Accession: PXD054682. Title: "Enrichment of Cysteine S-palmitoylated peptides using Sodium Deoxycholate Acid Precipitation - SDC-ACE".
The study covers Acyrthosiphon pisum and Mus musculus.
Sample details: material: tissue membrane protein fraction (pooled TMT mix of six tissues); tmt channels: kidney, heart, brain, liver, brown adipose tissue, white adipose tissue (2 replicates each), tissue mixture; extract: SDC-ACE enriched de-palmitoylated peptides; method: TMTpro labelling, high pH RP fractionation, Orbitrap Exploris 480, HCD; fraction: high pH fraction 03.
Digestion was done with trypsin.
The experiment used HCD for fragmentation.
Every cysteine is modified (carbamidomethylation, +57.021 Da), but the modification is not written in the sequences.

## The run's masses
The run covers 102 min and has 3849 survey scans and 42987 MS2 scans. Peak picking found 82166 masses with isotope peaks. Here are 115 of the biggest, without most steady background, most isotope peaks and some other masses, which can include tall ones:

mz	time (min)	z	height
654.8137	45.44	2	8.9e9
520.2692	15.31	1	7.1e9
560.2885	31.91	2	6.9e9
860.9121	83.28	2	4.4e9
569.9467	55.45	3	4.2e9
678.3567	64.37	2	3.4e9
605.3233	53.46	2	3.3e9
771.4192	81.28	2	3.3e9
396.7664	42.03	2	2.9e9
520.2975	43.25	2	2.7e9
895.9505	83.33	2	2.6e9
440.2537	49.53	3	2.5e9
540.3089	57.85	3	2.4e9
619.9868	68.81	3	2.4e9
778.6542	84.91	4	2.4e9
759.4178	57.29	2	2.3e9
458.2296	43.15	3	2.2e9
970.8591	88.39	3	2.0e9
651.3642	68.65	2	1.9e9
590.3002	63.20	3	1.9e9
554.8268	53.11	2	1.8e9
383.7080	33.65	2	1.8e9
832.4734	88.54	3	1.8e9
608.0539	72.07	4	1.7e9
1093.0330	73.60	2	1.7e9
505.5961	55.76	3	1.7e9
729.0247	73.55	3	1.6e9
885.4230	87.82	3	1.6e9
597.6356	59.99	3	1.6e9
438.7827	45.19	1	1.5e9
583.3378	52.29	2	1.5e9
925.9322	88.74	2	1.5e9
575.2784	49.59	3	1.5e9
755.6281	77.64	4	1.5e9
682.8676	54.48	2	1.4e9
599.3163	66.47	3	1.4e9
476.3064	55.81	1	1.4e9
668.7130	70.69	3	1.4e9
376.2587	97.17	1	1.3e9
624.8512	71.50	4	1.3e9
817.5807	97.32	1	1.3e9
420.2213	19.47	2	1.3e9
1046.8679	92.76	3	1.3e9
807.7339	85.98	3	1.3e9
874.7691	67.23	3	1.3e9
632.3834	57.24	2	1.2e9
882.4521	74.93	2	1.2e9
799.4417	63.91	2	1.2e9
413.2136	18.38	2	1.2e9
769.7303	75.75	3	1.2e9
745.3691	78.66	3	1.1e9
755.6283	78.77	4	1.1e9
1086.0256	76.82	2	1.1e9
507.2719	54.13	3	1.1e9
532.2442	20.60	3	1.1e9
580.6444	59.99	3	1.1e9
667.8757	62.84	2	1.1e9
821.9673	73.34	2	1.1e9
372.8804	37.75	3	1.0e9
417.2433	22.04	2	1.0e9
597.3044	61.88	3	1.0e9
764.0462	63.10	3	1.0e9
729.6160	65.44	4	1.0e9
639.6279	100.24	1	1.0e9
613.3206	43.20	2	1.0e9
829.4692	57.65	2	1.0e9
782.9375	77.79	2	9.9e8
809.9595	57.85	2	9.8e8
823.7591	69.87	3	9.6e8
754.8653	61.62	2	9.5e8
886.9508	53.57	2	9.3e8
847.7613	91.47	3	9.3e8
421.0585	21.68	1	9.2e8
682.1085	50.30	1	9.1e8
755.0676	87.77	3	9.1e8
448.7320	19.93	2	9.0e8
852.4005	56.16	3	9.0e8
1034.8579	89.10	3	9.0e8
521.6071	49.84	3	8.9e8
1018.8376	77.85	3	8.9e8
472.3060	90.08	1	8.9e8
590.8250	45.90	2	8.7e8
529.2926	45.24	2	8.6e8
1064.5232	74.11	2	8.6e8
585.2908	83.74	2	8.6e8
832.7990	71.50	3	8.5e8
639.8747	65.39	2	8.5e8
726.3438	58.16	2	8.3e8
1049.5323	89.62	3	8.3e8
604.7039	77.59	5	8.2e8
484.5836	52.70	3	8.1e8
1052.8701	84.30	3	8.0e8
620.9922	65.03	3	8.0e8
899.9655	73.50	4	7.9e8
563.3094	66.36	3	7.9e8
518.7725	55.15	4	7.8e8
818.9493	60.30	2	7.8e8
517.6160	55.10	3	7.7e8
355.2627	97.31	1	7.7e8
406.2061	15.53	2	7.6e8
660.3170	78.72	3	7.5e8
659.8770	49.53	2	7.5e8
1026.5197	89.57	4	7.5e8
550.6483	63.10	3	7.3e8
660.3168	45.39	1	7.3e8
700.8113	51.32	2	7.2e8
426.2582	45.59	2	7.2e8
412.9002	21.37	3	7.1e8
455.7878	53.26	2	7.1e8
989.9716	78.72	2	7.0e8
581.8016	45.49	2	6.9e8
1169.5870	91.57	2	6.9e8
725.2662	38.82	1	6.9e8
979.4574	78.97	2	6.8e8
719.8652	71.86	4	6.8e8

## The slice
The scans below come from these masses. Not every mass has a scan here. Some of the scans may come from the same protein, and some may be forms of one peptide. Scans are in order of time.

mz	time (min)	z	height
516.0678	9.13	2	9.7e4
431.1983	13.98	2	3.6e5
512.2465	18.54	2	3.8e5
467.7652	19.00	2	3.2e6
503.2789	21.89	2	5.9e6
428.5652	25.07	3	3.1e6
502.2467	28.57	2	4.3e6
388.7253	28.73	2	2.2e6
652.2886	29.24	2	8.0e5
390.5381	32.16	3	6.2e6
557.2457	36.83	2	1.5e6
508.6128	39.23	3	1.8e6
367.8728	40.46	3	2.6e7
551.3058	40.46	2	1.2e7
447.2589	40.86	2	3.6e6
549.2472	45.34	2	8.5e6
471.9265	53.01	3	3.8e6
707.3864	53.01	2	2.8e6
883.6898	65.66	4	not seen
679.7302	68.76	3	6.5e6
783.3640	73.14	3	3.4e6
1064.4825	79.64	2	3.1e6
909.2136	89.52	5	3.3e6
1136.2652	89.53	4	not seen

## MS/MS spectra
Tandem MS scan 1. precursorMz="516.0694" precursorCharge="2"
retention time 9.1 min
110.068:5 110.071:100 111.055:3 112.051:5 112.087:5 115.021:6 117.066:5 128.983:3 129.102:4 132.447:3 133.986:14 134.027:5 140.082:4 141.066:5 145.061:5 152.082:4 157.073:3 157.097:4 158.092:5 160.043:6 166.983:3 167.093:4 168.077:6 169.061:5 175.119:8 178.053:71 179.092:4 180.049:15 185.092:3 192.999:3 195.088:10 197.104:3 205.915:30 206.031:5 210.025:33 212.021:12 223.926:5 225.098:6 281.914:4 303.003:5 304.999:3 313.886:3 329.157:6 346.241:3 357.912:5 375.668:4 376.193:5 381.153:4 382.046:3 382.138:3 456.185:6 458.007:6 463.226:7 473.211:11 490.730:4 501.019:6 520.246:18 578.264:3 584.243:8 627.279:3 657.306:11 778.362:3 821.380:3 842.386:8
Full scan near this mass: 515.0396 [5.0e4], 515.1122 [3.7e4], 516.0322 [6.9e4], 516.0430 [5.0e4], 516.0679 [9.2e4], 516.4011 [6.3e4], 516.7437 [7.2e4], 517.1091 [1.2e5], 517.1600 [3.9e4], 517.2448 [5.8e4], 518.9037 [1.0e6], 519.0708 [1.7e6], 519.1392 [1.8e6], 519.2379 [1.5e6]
Ranked matches: no peptide assigned

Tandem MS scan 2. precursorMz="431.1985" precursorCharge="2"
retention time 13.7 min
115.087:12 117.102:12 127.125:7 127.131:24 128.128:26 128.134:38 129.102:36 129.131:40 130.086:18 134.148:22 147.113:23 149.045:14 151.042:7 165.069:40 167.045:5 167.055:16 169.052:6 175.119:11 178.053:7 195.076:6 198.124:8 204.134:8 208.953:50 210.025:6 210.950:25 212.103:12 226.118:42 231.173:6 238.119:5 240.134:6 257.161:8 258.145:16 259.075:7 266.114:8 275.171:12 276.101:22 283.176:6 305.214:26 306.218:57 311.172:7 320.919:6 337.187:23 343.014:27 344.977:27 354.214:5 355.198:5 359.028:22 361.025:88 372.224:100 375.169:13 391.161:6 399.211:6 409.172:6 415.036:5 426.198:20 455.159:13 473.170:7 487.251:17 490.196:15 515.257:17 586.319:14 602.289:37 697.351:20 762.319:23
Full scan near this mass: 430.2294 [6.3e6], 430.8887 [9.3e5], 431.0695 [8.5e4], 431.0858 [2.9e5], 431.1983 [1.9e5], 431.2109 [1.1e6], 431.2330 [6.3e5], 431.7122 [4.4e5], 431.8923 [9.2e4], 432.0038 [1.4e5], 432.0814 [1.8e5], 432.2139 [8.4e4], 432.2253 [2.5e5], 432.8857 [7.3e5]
Ranked matches: {"VCSPNER": 0.90}
Protein: Rab GTPase-activating protein 1 (Rabgap1, A2AWA9)
Peak identities: {"175.119": "y_1", "515.257": "y_4", "602.289": "y_5", "762.319": "y_6"}
Looks chimeric with: M[Oxidation]QVDPQK (2+), giving y_1 147.113, y_2 275.171, b_2 276.101, y_3 372.224, b_3 375.169, y_4 487.251, b_4 490.196, y_5 586.319

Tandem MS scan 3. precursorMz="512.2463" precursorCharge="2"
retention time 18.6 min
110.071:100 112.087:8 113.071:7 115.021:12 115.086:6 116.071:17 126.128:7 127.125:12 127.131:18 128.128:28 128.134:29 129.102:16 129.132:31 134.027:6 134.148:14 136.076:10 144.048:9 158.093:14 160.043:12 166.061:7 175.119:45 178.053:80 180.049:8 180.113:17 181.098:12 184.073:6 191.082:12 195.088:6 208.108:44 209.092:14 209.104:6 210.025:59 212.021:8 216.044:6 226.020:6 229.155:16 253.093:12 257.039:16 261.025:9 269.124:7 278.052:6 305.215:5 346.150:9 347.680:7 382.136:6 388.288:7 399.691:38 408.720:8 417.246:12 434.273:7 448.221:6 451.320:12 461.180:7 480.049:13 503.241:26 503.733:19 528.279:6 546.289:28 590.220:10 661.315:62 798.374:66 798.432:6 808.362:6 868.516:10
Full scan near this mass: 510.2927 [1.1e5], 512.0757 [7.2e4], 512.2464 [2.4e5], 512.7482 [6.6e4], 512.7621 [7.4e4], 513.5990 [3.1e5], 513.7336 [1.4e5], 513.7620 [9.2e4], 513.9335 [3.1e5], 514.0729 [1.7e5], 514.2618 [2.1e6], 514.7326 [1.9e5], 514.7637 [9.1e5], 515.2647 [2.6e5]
Ranked matches: {"QPHDELER": 0.99}
Protein: Endosomal/lysosomal proton channel TMEM175 (Tmem175, Q9CXY1)
Peak identities: {"110.071": "Imm-H", "112.087": "Imm-R-NH3", "158.093": "y_1-NH3", "175.119": "y_1", "208.108": "b_2-H2O", "209.092": "b_2-NH3", "253.093": "internal-HD", "346.150": "b_3-NH3", "382.136": "internal-HDE", "399.691": "y_6^2+", "417.246": "y_3", "448.221": "y_7^2+", "461.180": "b_4-NH3", "503.241": "precursor-H2O^2+", "503.733": "precursor-NH3^2+", "528.279": "y_4-H2O", "546.289": "y_4", "590.220": "b_5-NH3", "661.315": "y_5", "798.374": "y_6"}

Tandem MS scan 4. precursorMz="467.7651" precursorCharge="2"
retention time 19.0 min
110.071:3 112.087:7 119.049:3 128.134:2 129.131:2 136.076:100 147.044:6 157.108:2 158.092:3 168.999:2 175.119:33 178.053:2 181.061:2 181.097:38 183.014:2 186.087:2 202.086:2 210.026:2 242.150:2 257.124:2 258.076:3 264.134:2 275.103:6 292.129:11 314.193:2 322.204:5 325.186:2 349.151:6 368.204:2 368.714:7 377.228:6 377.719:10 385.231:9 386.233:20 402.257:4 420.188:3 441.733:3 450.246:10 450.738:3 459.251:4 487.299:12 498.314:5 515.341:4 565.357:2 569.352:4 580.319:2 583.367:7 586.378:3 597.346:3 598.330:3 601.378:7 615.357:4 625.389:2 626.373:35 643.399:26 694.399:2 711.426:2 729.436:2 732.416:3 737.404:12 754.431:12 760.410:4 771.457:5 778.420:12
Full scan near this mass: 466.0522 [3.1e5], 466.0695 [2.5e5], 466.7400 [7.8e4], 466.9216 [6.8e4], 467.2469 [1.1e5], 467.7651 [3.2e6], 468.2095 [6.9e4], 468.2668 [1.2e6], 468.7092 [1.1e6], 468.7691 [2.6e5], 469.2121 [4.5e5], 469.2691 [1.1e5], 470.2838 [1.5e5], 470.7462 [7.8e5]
Ranked matches: {"YQGAIARR": 0.99}
Protein: Acetyl-coenzyme A thioesterase (Acot12, Q9DBK0)
Peak identities: {"112.087": "Imm-R-NH3", "136.076": "Imm-Y", "157.108": "y_1-H2O", "158.092": "y_1-NH3", "175.119": "y_1", "186.087": "internal-QG", "242.150": "internal-GAI", "257.124": "internal-QGA", "264.134": "a_2", "275.103": "b_2-NH3", "292.129": "b_2", "314.193": "y_2-NH3", "322.204": "y_6^2+", "349.151": "b_3", "377.719": "y_7-NH3^2+", "385.231": "y_3-NH3", "386.233": "y_7^2+", "402.257": "y_3", "420.188": "b_4", "459.251": "precursor-NH3^2+", "498.314": "y_4-NH3", "515.341": "y_4", "569.352": "y_5-NH3", "586.378": "y_5", "626.373": "y_6-NH3", "643.399": "y_6", "732.416": "a_7", "754.431": "y_7-NH3", "760.410": "b_7", "771.457": "y_7"}

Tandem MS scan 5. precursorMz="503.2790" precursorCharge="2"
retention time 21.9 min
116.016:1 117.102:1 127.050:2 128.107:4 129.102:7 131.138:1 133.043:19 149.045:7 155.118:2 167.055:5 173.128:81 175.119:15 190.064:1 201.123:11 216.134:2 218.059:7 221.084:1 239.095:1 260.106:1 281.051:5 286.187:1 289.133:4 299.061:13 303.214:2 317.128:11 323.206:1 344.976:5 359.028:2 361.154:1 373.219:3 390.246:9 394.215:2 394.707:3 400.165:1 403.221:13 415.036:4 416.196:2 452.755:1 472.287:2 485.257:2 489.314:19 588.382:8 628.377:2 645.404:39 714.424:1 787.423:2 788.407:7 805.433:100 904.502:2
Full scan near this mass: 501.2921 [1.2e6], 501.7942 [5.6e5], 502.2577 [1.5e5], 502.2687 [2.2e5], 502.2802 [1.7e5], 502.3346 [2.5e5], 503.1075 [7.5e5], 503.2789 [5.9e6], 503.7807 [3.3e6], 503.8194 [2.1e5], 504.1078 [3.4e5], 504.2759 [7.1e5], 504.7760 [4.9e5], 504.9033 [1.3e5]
Ranked matches: {"TVCGVVSKR": 0.99}
Protein: Hexokinase-1 (Hk1, P17710)
Peak identities: {"133.043": "Imm-C(cam)", "173.128": "a_2", "175.119": "y_1", "190.064": "internal-CG-CO", "201.123": "b_2", "216.134": "internal-SK", "218.059": "internal-CG", "260.106": "internal-VC", "286.187": "y_2-NH3", "303.214": "y_2", "317.128": "internal-VCG", "323.206": "y_6^2+", "361.154": "b_3", "373.219": "y_3-NH3", "390.246": "y_3", "394.215": "y_7-H2O^2+", "394.707": "y_7-NH3^2+", "400.165": "b_4-H2O", "403.221": "y_7^2+", "416.196": "internal-VCGV", "452.755": "y_8^2+", "472.287": "y_4-NH3", "489.314": "y_4", "588.382": "y_5", "628.377": "y_6-NH3", "645.404": "y_6", "787.423": "y_7-H2O", "788.407": "y_7-NH3", "805.433": "y_7", "904.502": "y_8"}

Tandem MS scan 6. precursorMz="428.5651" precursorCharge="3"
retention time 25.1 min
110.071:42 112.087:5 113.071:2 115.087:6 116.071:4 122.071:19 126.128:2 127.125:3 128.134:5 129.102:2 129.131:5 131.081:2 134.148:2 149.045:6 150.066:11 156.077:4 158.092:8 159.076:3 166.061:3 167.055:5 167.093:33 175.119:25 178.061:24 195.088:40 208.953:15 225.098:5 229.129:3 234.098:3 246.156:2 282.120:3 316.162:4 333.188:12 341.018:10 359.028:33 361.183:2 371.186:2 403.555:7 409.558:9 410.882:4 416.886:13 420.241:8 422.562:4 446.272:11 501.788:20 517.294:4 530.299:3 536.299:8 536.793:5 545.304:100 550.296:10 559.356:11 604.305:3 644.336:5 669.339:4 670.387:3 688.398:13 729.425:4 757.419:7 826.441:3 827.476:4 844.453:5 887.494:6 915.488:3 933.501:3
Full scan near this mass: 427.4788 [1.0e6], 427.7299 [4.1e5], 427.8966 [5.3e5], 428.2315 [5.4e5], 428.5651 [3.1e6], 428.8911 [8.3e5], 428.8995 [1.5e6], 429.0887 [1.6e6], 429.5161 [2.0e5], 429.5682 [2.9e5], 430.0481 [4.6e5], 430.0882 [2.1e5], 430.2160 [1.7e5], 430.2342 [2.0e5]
Ranked matches: {"GHSGTRELISAR": 0.99}
Protein: Hemopexin (Hpx, Q91X72)
Peak identities: {"110.071": "Imm-H", "112.087": "Imm-R-NH3", "131.081": "internal-GT-CO", "158.092": "y_1-NH3", "159.076": "internal-GT", "167.093": "a_2", "175.119": "y_1", "195.088": "b_2", "225.098": "internal-HS", "229.129": "y_2-NH3", "246.156": "y_2", "282.120": "b_3", "316.162": "y_3-NH3", "333.188": "y_3", "409.558": "y_11^3+", "422.562": "precursor-H2O^3+", "446.272": "y_4", "501.788": "y_9^2+", "536.299": "y_10-H2O^2+", "536.793": "y_10-NH3^2+", "545.304": "y_10^2+", "559.356": "y_5", "670.387": "y_6-H2O", "688.398": "y_6", "827.476": "y_7-NH3"}

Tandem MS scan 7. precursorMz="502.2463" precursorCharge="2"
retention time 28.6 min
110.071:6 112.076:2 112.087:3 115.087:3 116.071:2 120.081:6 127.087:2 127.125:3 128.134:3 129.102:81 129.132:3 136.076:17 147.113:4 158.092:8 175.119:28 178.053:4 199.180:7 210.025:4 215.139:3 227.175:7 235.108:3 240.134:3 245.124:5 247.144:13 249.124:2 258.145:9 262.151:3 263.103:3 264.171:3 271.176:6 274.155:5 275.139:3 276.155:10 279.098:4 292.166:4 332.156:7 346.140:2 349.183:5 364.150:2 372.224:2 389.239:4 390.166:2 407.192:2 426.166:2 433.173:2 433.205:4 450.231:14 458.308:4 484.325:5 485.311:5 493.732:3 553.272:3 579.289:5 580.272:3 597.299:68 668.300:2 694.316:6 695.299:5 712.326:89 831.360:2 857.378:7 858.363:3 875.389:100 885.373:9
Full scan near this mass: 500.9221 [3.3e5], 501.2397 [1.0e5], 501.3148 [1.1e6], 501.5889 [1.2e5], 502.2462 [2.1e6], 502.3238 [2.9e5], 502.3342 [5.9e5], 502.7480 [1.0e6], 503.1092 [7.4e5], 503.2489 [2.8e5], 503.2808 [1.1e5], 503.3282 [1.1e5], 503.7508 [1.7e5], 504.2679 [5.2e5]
Ranked matches: {"KYDFTSSR": 0.99}
Protein: Very-long-chain enoyl-CoA reductase (Tecr, Q9CY27)
Peak identities: {"112.087": "Imm-R-NH3", "120.081": "Imm-F", "136.076": "Imm-Y", "158.092": "y_1-NH3", "175.119": "y_1", "235.108": "internal-DF-CO", "245.124": "y_2-NH3", "249.124": "internal-FT", "262.151": "y_2", "263.103": "internal-DF", "264.171": "a_2", "274.155": "b_2-H2O", "275.139": "b_2-NH3", "279.098": "internal-YD", "292.166": "b_2", "332.156": "y_3-NH3", "346.140": "internal-DFT-H2O", "349.183": "y_3", "364.150": "internal-DFT", "390.166": "b_3-NH3", "407.192": "b_3", "426.166": "internal-YDF", "433.205": "y_4-NH3", "450.231": "y_4", "493.732": "precursor-NH3^2+", "579.289": "y_5-H2O", "580.272": "y_5-NH3", "597.299": "y_5", "694.316": "y_6-H2O", "695.299": "y_6-NH3", "712.326": "y_6", "857.378": "y_7-H2O", "858.363": "y_7-NH3", "875.389": "y_7"}

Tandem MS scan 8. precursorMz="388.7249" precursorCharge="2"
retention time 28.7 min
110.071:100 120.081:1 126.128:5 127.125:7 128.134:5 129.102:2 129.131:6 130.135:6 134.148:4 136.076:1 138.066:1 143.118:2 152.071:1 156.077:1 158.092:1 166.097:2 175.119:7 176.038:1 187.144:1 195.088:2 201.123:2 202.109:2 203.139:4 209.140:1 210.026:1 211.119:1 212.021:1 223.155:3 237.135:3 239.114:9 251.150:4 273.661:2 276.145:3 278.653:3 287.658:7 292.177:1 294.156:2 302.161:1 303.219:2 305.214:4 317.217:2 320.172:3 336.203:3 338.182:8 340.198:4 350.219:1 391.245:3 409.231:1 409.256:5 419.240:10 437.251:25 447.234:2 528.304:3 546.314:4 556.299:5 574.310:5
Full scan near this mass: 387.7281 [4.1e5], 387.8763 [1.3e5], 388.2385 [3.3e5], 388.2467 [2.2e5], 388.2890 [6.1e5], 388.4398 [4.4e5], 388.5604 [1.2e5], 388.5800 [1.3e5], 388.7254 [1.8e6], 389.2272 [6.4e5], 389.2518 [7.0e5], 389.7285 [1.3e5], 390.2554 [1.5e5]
Ranked matches: {"HTVVHLA": 0.70}
Protein: Very-long-chain enoyl-CoA reductase (Tecr, Q9CY27), if the peptide is right
Peak identities: {"110.071": "Imm-H", "201.123": "internal-TV", "203.139": "y_2", "209.140": "internal-VH-CO", "211.119": "a_2", "223.155": "internal-HL-CO", "237.135": "internal-VH", "239.114": "b_2", "251.150": "internal-HL", "278.653": "b_5-H2O^2+", "287.658": "b_5^2+", "320.172": "b_3-H2O", "336.203": "internal-VVH", "338.182": "b_3", "340.198": "y_3", "350.219": "internal-VHL", "409.256": "a_4", "419.240": "b_4-H2O", "437.251": "b_4", "546.314": "a_5", "556.299": "b_5-H2O", "574.310": "b_5"}

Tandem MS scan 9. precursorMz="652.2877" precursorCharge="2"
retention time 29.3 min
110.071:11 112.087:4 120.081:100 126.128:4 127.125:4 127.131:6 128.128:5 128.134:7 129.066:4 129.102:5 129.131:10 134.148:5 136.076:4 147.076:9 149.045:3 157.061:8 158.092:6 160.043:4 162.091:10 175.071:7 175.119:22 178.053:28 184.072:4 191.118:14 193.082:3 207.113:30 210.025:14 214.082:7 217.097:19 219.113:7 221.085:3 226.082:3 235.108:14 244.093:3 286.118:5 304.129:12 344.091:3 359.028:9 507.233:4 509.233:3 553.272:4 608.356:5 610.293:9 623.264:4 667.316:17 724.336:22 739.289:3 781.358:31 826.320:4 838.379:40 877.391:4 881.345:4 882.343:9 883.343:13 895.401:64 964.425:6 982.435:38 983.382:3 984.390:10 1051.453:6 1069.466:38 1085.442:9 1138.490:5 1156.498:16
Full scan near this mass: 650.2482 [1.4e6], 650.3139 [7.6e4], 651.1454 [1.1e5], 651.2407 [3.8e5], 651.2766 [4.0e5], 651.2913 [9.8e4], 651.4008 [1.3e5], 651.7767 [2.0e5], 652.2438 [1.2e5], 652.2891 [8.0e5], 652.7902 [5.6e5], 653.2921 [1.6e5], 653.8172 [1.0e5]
Ranked matches: not identified

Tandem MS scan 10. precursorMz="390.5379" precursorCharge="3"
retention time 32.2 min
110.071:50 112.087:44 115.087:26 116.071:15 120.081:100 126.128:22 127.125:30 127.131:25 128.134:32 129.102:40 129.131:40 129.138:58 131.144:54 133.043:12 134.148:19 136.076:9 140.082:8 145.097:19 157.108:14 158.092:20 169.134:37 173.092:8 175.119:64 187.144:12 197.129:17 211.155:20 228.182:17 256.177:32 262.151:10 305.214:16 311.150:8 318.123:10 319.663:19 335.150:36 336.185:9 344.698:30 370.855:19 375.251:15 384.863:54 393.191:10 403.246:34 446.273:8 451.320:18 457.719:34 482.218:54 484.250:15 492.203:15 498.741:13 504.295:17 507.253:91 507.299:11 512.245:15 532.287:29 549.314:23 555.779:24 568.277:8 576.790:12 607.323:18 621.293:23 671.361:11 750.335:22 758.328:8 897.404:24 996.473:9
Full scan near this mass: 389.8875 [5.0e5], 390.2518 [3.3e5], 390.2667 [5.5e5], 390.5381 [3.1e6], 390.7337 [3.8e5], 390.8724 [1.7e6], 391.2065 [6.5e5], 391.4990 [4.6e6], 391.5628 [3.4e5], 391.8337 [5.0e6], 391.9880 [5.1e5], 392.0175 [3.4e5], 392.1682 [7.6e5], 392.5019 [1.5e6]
Ranked matches: {"RVFERFCR": 0.99}
Protein: Creatine kinase S-type, mitochondrial (Ckmt2, Q6P8J7) (or a close relative)
Peak identities: {"112.087": "Imm-R-NH3", "120.081": "b_2-NH3^2+", "133.043": "Imm-C(cam)", "157.108": "y_1-H2O", "158.092": "y_1-NH3", "175.119": "y_1", "228.182": "a_2", "256.177": "b_2", "311.150": "y_4-NH3^2+", "318.123": "y_2-NH3", "319.663": "y_4^2+", "335.150": "y_2", "336.185": "b_5-NH3^2+", "344.698": "b_5^2+", "375.251": "a_3", "384.863": "precursor-NH3^3+", "403.246": "b_3", "457.719": "y_6^2+", "482.218": "y_3", "498.741": "y_7-NH3^2+", "504.295": "a_4", "507.253": "y_7^2+", "532.287": "b_4", "621.293": "y_4-NH3", "671.361": "b_5-NH3", "750.335": "y_5-NH3", "897.404": "y_6-NH3", "996.473": "y_7-NH3"}

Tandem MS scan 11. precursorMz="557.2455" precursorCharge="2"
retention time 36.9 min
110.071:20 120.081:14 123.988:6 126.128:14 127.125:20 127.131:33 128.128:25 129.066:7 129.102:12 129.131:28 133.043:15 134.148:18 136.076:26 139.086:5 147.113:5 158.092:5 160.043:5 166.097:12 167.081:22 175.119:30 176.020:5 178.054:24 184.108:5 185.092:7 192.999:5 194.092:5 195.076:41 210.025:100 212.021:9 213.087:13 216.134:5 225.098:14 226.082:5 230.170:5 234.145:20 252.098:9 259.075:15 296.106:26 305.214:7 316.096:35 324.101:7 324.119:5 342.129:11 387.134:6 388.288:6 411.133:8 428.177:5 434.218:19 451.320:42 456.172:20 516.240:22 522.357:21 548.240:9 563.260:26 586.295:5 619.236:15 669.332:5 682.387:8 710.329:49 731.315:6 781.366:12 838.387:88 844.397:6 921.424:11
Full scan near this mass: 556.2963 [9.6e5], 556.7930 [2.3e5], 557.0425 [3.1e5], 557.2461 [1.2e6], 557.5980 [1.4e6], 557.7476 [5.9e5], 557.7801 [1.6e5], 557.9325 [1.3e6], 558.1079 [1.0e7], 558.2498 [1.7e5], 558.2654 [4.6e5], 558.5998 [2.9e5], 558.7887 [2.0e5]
Ranked matches: {"QM[Oxidation]GAFECVR": 0.99}
Protein: Solute carrier family 25 member 36 (Slc25a36, Q922G0)
Peak identities: {"120.081": "Imm-F", "133.043": "Imm-C(cam)", "158.092": "y_1-NH3", "175.119": "y_1", "259.075": "b_2-NH3", "316.096": "b_3-NH3", "387.134": "b_4-NH3", "434.218": "y_3", "548.240": "precursor-H2O^2+", "563.260": "y_4", "710.329": "y_5", "781.366": "y_6", "838.387": "y_7", "921.424": "y_8-CH4SO"}

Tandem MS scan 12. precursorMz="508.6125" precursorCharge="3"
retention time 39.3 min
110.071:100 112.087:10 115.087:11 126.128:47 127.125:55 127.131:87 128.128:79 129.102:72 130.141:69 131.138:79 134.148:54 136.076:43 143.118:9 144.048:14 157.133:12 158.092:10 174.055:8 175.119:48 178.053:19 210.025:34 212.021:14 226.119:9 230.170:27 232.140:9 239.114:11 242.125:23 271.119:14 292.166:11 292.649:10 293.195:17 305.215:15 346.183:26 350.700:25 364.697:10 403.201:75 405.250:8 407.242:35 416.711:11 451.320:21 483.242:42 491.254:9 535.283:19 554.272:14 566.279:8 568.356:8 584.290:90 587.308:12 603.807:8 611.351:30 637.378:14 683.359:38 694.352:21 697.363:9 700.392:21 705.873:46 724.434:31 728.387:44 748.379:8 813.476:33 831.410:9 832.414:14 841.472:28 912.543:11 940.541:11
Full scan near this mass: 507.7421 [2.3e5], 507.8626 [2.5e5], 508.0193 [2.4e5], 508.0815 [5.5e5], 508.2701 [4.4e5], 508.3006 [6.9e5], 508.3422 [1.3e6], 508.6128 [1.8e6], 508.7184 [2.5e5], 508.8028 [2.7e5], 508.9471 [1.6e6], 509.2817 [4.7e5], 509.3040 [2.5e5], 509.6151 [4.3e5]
Ranked matches: {"LGLRQCLVTHNGR": 0.99}
Protein: H(+)/Cl(-) exchange transporter 5 (Clcn5, Q9WVD4)
Peak identities: {"110.071": "Imm-H", "112.087": "Imm-R-NH3", "143.118": "a_2", "158.092": "y_1-NH3", "175.119": "y_1", "232.140": "y_2", "242.125": "y_4^2+", "292.649": "y_5^2+", "346.183": "y_3", "364.697": "b_6^2+", "483.242": "y_4", "566.279": "y_5-H2O", "568.356": "b_5", "584.290": "y_5", "683.359": "y_6", "697.363": "y_12-NH3^2+", "700.392": "a_6", "705.873": "y_12^2+", "728.387": "b_6", "813.476": "a_7", "841.472": "b_7", "912.543": "a_8", "940.541": "b_8"}

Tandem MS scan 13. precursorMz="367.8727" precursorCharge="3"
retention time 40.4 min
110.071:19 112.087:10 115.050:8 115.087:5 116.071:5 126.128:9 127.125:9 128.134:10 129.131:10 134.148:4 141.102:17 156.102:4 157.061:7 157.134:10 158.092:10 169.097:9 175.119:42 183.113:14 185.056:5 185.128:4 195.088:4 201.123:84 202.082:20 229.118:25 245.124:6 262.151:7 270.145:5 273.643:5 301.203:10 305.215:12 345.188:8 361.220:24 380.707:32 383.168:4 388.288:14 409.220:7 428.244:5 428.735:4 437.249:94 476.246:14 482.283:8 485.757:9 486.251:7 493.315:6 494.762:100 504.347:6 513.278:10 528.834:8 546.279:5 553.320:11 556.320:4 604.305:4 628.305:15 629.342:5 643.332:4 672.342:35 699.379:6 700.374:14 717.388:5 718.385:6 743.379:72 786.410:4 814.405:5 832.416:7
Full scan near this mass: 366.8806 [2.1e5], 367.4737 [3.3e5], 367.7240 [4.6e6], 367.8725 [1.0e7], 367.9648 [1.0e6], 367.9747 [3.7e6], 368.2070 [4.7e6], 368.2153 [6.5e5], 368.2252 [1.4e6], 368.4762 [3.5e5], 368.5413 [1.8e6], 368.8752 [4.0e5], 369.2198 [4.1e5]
Ranked matches: {"IDIAGRDVSR": 0.99}
Protein: Alpha-centractin (Actr1a, P61164)
Peak identities: {"112.087": "Imm-R-NH3", "157.134": "internal-IA-CO", "158.092": "y_1-NH3", "175.119": "y_1", "185.128": "internal-IA", "201.123": "a_2", "229.118": "b_2", "245.124": "y_2-NH3", "262.151": "y_2", "345.188": "y_6^2+", "361.220": "y_3", "380.707": "y_7^2+", "428.244": "y_8-H2O^2+", "428.735": "y_8-NH3^2+", "437.249": "y_8^2+", "476.246": "y_4", "485.757": "y_9-H2O^2+", "486.251": "y_9-NH3^2+", "494.762": "y_9^2+", "672.342": "y_6-NH3", "743.379": "y_7-NH3"}

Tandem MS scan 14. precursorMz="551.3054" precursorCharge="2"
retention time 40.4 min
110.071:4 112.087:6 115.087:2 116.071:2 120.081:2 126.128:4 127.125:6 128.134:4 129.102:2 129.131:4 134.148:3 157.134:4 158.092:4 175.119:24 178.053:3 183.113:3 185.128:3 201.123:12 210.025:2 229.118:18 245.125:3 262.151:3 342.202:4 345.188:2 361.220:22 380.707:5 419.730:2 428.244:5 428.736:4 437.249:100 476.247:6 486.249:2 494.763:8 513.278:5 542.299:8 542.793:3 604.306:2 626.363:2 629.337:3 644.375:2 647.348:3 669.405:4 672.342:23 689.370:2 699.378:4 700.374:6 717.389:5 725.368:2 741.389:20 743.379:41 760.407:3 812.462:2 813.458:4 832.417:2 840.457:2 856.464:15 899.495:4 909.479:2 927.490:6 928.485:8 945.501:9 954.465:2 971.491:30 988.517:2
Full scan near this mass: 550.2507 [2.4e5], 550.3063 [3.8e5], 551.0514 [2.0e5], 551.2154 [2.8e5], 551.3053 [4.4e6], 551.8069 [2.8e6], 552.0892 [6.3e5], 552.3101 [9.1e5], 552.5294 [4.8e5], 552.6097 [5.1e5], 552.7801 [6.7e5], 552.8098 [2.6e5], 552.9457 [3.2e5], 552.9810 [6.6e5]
Same neutral mass as scan 13, in a different charge state and at about the same time. Recurring here: that scan's y_1, y_2, y_3, y_4, y_6^2+, y_7^2+, y_8^2+ and y_9^2+.
Ranked matches: {"IDIAGRDVSR": 0.99}
Protein: Alpha-centractin (Actr1a, P61164)
Peak identities: {"112.087": "Imm-R-NH3", "157.134": "internal-IA-CO", "158.092": "y_1-NH3", "175.119": "y_1", "185.128": "internal-IA", "201.123": "a_2", "229.118": "b_2", "245.125": "y_2-NH3", "262.151": "y_2", "342.202": "b_3", "345.188": "y_6^2+", "361.220": "y_3", "380.707": "y_7^2+", "428.244": "y_8-H2O^2+", "428.736": "y_8-NH3^2+", "437.249": "y_8^2+", "476.247": "y_4", "486.249": "y_9-NH3^2+", "494.763": "y_9^2+", "542.299": "precursor-H2O^2+", "542.793": "precursor-NH3^2+", "626.363": "b_6", "672.342": "y_6-NH3", "689.370": "y_6", "741.389": "b_7", "743.379": "y_7-NH3", "760.407": "y_7", "812.462": "a_8", "840.457": "b_8", "856.464": "y_8-NH3", "899.495": "a_9", "909.479": "b_9-H2O", "927.490": "b_9", "971.491": "y_9-NH3", "988.517": "y_9"}

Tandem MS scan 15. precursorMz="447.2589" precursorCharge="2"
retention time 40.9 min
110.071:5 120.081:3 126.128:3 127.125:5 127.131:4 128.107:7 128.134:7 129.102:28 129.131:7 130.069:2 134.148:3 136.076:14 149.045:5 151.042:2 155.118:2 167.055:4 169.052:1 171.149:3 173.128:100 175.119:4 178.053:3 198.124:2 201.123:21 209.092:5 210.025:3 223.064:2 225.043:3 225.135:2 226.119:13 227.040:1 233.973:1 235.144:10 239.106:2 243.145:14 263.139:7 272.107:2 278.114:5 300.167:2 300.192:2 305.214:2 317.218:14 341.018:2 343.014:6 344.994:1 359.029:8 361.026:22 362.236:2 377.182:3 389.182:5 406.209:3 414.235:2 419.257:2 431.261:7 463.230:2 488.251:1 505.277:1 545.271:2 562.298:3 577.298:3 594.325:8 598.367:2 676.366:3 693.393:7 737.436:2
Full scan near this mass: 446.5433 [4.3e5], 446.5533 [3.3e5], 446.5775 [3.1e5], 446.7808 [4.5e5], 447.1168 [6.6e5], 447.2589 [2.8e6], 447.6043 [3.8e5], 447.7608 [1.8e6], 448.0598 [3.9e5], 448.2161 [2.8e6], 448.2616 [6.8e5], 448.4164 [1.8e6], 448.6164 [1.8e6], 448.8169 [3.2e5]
Ranked matches: {"TVVYNKGL": 0.95}
Protein: Sideroflexin-5 (Sfxn5, Q925N0)
Peak identities: {"136.076": "Imm-Y", "173.128": "a_2", "201.123": "b_2", "235.144": "internal-VY-CO", "243.145": "internal-NK", "263.139": "internal-VY", "278.114": "internal-YN", "300.167": "internal-NKG", "300.192": "b_3", "317.218": "y_3", "377.182": "internal-VYN", "406.209": "internal-YNK", "414.235": "y_4-NH3", "431.261": "y_4", "463.230": "internal-YNKG", "505.277": "internal-VYNK", "577.298": "b_5", "594.325": "y_5", "676.366": "y_6-NH3", "693.393": "y_6"}

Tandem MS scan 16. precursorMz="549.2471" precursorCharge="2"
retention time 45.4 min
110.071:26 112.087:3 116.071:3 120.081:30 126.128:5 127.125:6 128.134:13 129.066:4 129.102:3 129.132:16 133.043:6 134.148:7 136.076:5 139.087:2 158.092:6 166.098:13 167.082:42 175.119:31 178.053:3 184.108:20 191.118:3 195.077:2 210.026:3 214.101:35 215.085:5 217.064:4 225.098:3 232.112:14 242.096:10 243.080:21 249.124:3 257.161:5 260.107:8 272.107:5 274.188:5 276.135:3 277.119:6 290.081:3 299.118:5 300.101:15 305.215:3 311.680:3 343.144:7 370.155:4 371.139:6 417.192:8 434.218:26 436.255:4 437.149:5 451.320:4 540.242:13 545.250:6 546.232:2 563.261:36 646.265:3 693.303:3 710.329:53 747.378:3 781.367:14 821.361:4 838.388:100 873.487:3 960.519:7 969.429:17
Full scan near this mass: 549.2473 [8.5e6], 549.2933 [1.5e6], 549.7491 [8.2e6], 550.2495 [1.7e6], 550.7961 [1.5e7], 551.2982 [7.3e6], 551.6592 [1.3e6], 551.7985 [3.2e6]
Against scan 11, the neutral mass is about 16.00 Da lighter. Shared peaks include scan 11's y_1, y_3, y_4, y_5, y_6 and y_7.
Ranked matches: {"QMGAFECVR": 0.99}
Protein: Solute carrier family 25 member 36 (Slc25a36, Q922G0)
Peak identities: {"112.087": "Imm-R-NH3", "120.081": "Imm-F", "129.066": "internal-GA", "133.043": "Imm-C(cam)", "158.092": "y_1-NH3", "175.119": "y_1", "232.112": "a_2", "242.096": "b_2-H2O", "243.080": "b_2-NH3", "249.124": "internal-FE-CO", "257.161": "y_2-NH3", "260.107": "b_2", "274.188": "y_2", "276.135": "internal-GAF", "277.119": "internal-FE", "290.081": "internal-EC", "299.118": "b_3-H2O", "300.101": "b_3-NH3", "370.155": "b_4-H2O", "371.139": "b_4-NH3", "417.192": "y_3-NH3", "434.218": "y_3", "437.149": "internal-FEC", "540.242": "precursor-H2O^2+", "545.250": "y_4-H2O", "546.232": "y_4-NH3", "563.261": "y_4", "646.265": "b_6-H2O", "693.303": "y_5-NH3", "710.329": "y_5", "781.367": "y_6", "821.361": "y_7-NH3", "838.388": "y_7", "969.429": "y_8"}

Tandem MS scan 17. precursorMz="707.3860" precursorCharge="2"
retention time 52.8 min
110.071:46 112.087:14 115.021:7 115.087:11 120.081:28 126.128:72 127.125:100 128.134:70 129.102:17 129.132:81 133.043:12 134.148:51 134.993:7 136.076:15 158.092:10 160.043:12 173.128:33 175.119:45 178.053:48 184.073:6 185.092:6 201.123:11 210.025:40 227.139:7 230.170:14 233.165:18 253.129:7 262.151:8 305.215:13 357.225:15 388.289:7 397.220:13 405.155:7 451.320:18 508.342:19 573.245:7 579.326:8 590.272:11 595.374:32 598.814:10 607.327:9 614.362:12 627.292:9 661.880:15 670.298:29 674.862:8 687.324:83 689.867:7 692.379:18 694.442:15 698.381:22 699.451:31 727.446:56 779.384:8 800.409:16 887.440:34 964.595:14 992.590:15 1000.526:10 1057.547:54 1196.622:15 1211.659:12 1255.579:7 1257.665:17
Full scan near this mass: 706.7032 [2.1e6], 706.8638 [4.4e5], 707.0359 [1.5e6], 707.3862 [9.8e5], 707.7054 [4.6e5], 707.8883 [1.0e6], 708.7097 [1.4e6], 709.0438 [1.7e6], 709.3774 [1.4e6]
Ranked matches: {"SIRGLSLPPACSR": 0.99}
Protein: Creatine kinase S-type, mitochondrial (Ckmt2, Q6P8J7)
Peak identities: {"112.087": "Imm-R-NH3", "133.043": "Imm-C(cam)", "158.092": "y_1-NH3", "173.128": "a_2", "175.119": "y_1", "201.123": "b_2", "262.151": "y_2", "357.225": "b_3", "397.220": "b_4-NH3", "405.155": "y_3-NH3", "573.245": "y_5-NH3", "590.272": "y_5", "598.814": "y_11-NH3^2+", "607.327": "y_11^2+", "614.362": "b_6", "670.298": "y_6-NH3", "687.324": "y_6", "698.381": "precursor-H2O^2+", "699.451": "a_7", "727.446": "b_7", "800.409": "y_7", "887.440": "y_8", "964.595": "a_10", "992.590": "b_10", "1000.526": "y_9", "1057.547": "y_10", "1196.622": "y_11-NH3"}

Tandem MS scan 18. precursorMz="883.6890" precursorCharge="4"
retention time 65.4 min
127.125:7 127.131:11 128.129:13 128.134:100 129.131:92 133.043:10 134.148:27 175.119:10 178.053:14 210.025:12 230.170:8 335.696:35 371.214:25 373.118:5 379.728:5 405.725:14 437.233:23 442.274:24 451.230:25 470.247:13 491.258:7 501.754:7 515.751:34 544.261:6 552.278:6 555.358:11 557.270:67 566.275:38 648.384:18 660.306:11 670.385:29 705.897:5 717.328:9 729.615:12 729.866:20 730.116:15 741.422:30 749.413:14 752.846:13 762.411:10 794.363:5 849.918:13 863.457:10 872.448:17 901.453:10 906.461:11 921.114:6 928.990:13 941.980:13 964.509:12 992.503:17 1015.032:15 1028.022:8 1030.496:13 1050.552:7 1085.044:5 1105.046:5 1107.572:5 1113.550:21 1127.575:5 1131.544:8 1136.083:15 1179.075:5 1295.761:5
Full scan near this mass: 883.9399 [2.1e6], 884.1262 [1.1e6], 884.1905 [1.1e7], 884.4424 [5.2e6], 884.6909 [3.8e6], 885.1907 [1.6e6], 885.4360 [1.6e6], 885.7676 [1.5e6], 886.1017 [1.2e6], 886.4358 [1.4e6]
Ranked matches: unassigned

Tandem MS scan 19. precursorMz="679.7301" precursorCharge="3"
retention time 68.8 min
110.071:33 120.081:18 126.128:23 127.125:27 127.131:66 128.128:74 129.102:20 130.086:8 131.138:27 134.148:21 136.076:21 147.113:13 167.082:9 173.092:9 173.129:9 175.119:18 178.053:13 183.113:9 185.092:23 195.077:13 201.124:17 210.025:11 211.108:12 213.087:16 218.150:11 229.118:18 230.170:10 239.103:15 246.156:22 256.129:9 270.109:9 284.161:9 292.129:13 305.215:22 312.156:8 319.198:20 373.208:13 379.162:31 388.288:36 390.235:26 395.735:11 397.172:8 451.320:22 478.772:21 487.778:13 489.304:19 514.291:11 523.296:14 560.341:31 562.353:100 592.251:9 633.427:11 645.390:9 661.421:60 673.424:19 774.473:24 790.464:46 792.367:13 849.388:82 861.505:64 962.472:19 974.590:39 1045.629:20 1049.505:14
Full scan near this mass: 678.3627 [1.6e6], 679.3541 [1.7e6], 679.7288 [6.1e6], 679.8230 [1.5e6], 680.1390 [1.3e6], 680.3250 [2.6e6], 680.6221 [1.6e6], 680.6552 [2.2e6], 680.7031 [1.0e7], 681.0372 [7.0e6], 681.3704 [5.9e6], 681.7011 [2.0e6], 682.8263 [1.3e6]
Ranked matches: no confident match

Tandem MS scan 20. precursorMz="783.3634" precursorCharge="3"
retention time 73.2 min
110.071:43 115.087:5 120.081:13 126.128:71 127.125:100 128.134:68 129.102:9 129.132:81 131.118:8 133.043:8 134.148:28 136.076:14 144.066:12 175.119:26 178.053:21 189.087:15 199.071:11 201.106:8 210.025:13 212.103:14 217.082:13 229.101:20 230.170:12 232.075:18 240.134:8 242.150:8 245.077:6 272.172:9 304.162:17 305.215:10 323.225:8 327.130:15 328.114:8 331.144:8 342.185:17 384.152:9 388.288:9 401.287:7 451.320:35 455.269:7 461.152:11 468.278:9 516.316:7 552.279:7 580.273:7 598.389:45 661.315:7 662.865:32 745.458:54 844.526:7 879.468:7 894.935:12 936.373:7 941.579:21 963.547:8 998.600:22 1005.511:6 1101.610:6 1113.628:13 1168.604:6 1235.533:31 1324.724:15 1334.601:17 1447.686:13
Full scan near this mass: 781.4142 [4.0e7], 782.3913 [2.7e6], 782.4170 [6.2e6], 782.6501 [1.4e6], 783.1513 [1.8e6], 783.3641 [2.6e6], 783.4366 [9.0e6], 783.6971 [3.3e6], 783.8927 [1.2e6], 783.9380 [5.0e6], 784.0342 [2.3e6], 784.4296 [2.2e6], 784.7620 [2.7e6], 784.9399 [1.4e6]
Ranked matches: {"DTEDVPMILVGNKCDLEDER": 0.99}
Protein: Ras-related protein Rap-1A (Rap1a, P62835)
Peak identities: {"133.043": "Imm-C(cam)", "175.119": "y_1", "189.087": "a_2", "199.071": "b_2-H2O", "217.082": "b_2", "304.162": "y_2", "328.114": "b_3-H2O", "461.152": "b_4", "661.315": "y_5", "894.935": "y_15^2+", "936.373": "y_7", "1235.533": "y_10", "1334.601": "y_11", "1447.686": "y_12"}

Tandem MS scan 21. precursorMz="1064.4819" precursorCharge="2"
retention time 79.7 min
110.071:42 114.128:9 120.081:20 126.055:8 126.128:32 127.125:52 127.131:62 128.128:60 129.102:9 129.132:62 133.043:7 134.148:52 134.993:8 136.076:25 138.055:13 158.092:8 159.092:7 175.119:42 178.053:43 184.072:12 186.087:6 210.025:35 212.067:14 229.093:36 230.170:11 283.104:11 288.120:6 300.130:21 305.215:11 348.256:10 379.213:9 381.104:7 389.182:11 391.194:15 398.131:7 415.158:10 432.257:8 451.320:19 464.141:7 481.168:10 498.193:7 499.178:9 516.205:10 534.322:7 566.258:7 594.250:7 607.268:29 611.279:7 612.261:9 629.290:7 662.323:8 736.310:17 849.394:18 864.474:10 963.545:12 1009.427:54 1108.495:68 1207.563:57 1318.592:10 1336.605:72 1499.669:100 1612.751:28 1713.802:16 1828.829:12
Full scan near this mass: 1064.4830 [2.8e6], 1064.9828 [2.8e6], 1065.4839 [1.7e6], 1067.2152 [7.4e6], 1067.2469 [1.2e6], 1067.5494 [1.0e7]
Ranked matches: {"NNADTLYEVVCLESESER": 0.99}
Protein: Rab GTPase-activating protein 1 (Rabgap1, A2AWA9)
Peak identities: {"133.043": "Imm-C(cam)", "136.076": "Imm-Y", "158.092": "y_1-NH3", "175.119": "y_1", "186.087": "internal-NA", "212.067": "b_2-NH3", "229.093": "b_2", "283.104": "b_3-NH3", "288.120": "internal-ADT", "300.130": "b_3", "391.194": "y_3", "398.131": "b_4-NH3", "415.158": "b_4", "498.193": "b_5-H2O", "499.178": "b_5-NH3", "516.205": "b_5", "607.268": "y_5", "611.279": "b_6-H2O", "612.261": "b_6-NH3", "629.290": "b_6", "736.310": "y_6", "849.394": "y_7", "1009.427": "y_8", "1108.495": "y_9", "1207.563": "y_10", "1318.592": "y_11-H2O", "1336.605": "y_11", "1499.669": "y_12", "1612.751": "y_13", "1713.802": "y_14", "1828.829": "y_15"}

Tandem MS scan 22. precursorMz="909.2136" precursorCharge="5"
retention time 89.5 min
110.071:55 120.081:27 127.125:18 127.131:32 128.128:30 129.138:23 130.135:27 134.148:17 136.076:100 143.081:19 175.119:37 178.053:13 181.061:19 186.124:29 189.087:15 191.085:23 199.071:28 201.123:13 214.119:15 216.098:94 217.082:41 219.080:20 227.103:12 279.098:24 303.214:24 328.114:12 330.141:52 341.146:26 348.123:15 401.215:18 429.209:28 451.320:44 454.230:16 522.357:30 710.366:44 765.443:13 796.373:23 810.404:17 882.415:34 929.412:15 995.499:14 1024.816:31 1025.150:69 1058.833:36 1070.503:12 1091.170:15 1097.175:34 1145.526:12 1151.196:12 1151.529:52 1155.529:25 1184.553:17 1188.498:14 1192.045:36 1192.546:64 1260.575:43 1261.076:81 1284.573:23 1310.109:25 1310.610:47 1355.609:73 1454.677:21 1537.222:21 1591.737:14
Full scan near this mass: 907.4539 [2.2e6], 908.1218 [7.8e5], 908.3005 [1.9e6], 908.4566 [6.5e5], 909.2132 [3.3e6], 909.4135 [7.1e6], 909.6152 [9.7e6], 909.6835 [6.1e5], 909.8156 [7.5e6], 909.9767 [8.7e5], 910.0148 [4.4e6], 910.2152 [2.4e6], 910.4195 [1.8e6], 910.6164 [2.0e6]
Ranked matches: {"SQNVSMESEVYDTPENIVHGSGSQLFDHVAECLGDFMEKR": 0.90}
Protein: Hexokinase-1 (Hk1, P17710)
Peak identities: {"110.071": "Imm-H", "120.081": "Imm-F", "136.076": "Imm-Y", "175.119": "y_1", "186.124": "internal-NV-CO", "189.087": "internal-ES-CO", "191.085": "internal-SM-CO", "199.071": "b_2-NH3", "214.119": "internal-NV", "216.098": "b_2", "217.082": "internal-ES", "219.080": "internal-SM", "227.103": "internal-PE", "279.098": "internal-YD", "303.214": "y_2", "330.141": "b_3", "341.146": "internal-PEN", "348.123": "internal-SME", "401.215": "a_4", "429.209": "b_4", "454.230": "internal-PENI", "710.366": "y_5", "796.373": "y_13^2+", "882.415": "y_7", "995.499": "y_8", "1024.816": "y_27^3+", "1025.150": "y_27^3+ isotope", "1151.196": "y_30^3+", "1155.529": "y_9", "1192.045": "y_21^2+", "1192.546": "y_21^2+ isotope", "1260.575": "y_22^2+", "1261.076": "y_22^2+ isotope", "1284.573": "y_10", "1310.109": "y_23^2+", "1310.610": "y_23^2+ isotope", "1355.609": "y_11", "1454.677": "y_12", "1591.737": "y_13"}

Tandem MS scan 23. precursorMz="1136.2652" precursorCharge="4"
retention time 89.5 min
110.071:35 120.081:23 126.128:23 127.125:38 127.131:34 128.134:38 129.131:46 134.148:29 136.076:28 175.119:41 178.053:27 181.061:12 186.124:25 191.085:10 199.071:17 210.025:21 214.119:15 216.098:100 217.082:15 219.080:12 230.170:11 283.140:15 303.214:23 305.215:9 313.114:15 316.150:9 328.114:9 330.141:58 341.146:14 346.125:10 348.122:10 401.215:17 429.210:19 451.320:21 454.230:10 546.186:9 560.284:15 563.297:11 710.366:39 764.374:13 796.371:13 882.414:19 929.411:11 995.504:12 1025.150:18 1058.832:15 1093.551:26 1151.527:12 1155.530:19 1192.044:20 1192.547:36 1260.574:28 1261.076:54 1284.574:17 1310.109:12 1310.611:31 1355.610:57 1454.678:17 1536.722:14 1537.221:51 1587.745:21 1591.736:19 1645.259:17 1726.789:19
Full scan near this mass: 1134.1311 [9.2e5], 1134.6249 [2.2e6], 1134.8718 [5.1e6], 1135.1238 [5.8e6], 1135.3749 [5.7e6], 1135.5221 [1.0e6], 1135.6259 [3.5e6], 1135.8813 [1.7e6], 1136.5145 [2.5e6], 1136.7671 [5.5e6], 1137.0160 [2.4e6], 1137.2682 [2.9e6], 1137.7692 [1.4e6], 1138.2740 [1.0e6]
The same neutral mass as scan 22, in a different charge state and at about the same time. Recurring here: that scan's y_10, y_11, y_12, y_13, y_13^2+, y_21^2+, y_22^2+ and y_23^2+.
Ranked matches: {"SQNVSMESEVYDTPENIVHGSGSQLFDHVAECLGDFMEKR": 0.90}
Protein: Hexokinase-1 (Hk1, P17710)
Peak identities: {"110.071": "Imm-H", "120.081": "Imm-F", "136.076": "Imm-Y", "175.119": "y_1", "186.124": "internal-NV-CO", "191.085": "internal-SM-CO", "199.071": "b_2-NH3", "214.119": "internal-NV", "216.098": "b_2", "217.082": "internal-ES", "219.080": "internal-SM", "303.214": "y_2", "313.114": "b_3-NH3", "316.150": "internal-SEV", "328.114": "internal-ESE-H2O", "330.141": "b_3", "341.146": "internal-PEN", "346.125": "internal-ESE", "348.122": "internal-SME", "401.215": "a_4", "429.210": "b_4", "454.230": "internal-PENI", "563.297": "y_4", "710.366": "y_5", "796.371": "y_13^2+", "882.414": "y_7", "995.504": "y_8", "1155.530": "y_9", "1192.044": "y_21^2+", "1192.547": "y_21^2+ isotope", "1260.574": "y_22^2+", "1261.076": "y_22^2+ isotope", "1284.574": "y_10", "1310.109": "y_23^2+", "1310.611": "y_23^2+ isotope", "1355.610": "y_11", "1454.678": "y_12", "1536.722": "y_27^2+", "1591.736": "y_13"}

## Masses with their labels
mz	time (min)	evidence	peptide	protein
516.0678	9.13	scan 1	unknown	-
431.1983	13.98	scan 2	VCSPNER	Rabgap1
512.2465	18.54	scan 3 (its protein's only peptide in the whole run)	QPHDELER	Tmem175 (rests on one peptide)
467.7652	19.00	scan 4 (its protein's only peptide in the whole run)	YQGAIARR	Acot12 (rests on one peptide)
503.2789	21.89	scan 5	TVCGVVSKR	Hk1
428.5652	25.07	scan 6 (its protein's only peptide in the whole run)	GHSGTRELISAR	Hpx (rests on one peptide)
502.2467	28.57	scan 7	KYDFTSSR	Tecr
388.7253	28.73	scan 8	HTVVHLA (uncertain)	Tecr, if the peptide is right
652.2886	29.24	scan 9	unknown	-
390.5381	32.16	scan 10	RVFERFCR	Ckmt2 (or a close relative)
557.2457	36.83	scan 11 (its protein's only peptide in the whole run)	QM[Oxidation]GAFECVR	Slc25a36 (rests on one peptide)
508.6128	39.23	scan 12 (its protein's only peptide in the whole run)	LGLRQCLVTHNGR	Clcn5 (rests on one peptide)
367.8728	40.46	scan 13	IDIAGRDVSR	Actr1a
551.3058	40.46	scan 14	IDIAGRDVSR	Actr1a
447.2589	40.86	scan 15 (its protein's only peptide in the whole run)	TVVYNKGL	Sfxn5 (rests on one peptide)
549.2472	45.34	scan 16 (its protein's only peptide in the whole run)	QMGAFECVR	Slc25a36 (rests on one peptide)
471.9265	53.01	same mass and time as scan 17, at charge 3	SIRGLSLPPACSR	Ckmt2
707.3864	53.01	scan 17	SIRGLSLPPACSR	Ckmt2
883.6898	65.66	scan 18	unknown	-
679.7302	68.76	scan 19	unknown	-
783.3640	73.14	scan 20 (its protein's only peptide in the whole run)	DTEDVPMILVGNKCDLEDER	Rap1a (rests on one peptide)
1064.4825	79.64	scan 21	NNADTLYEVVCLESESER	Rabgap1
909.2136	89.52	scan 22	SQNVSMESEVYDTPENIVHGSGSQLFDHVAECLGDFMEKR	Hk1
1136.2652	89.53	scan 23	SQNVSMESEVYDTPENIVHGSGSQLFDHVAECLGDFMEKR	Hk1

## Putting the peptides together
- Scans 2 and 21: 2 peptides of Rab GTPase-activating protein 1 (Rabgap1, A2AWA9). These scans cover residues 427-433 and 461-478 of its 1064 residues.
- Scans 5, 22 and 23: 2 peptides of Hexokinase-1 (Hk1, P17710). These scans cover residues 158-197 and 877-885 of its 974 residues.
- Scans 10 and 17: 2 peptides of Creatine kinase S-type, mitochondrial (Ckmt2, Q6P8J7). These scans cover residues 170-182 and 282-289 of its 419 residues. 1 of the peptides could also come from a close relative.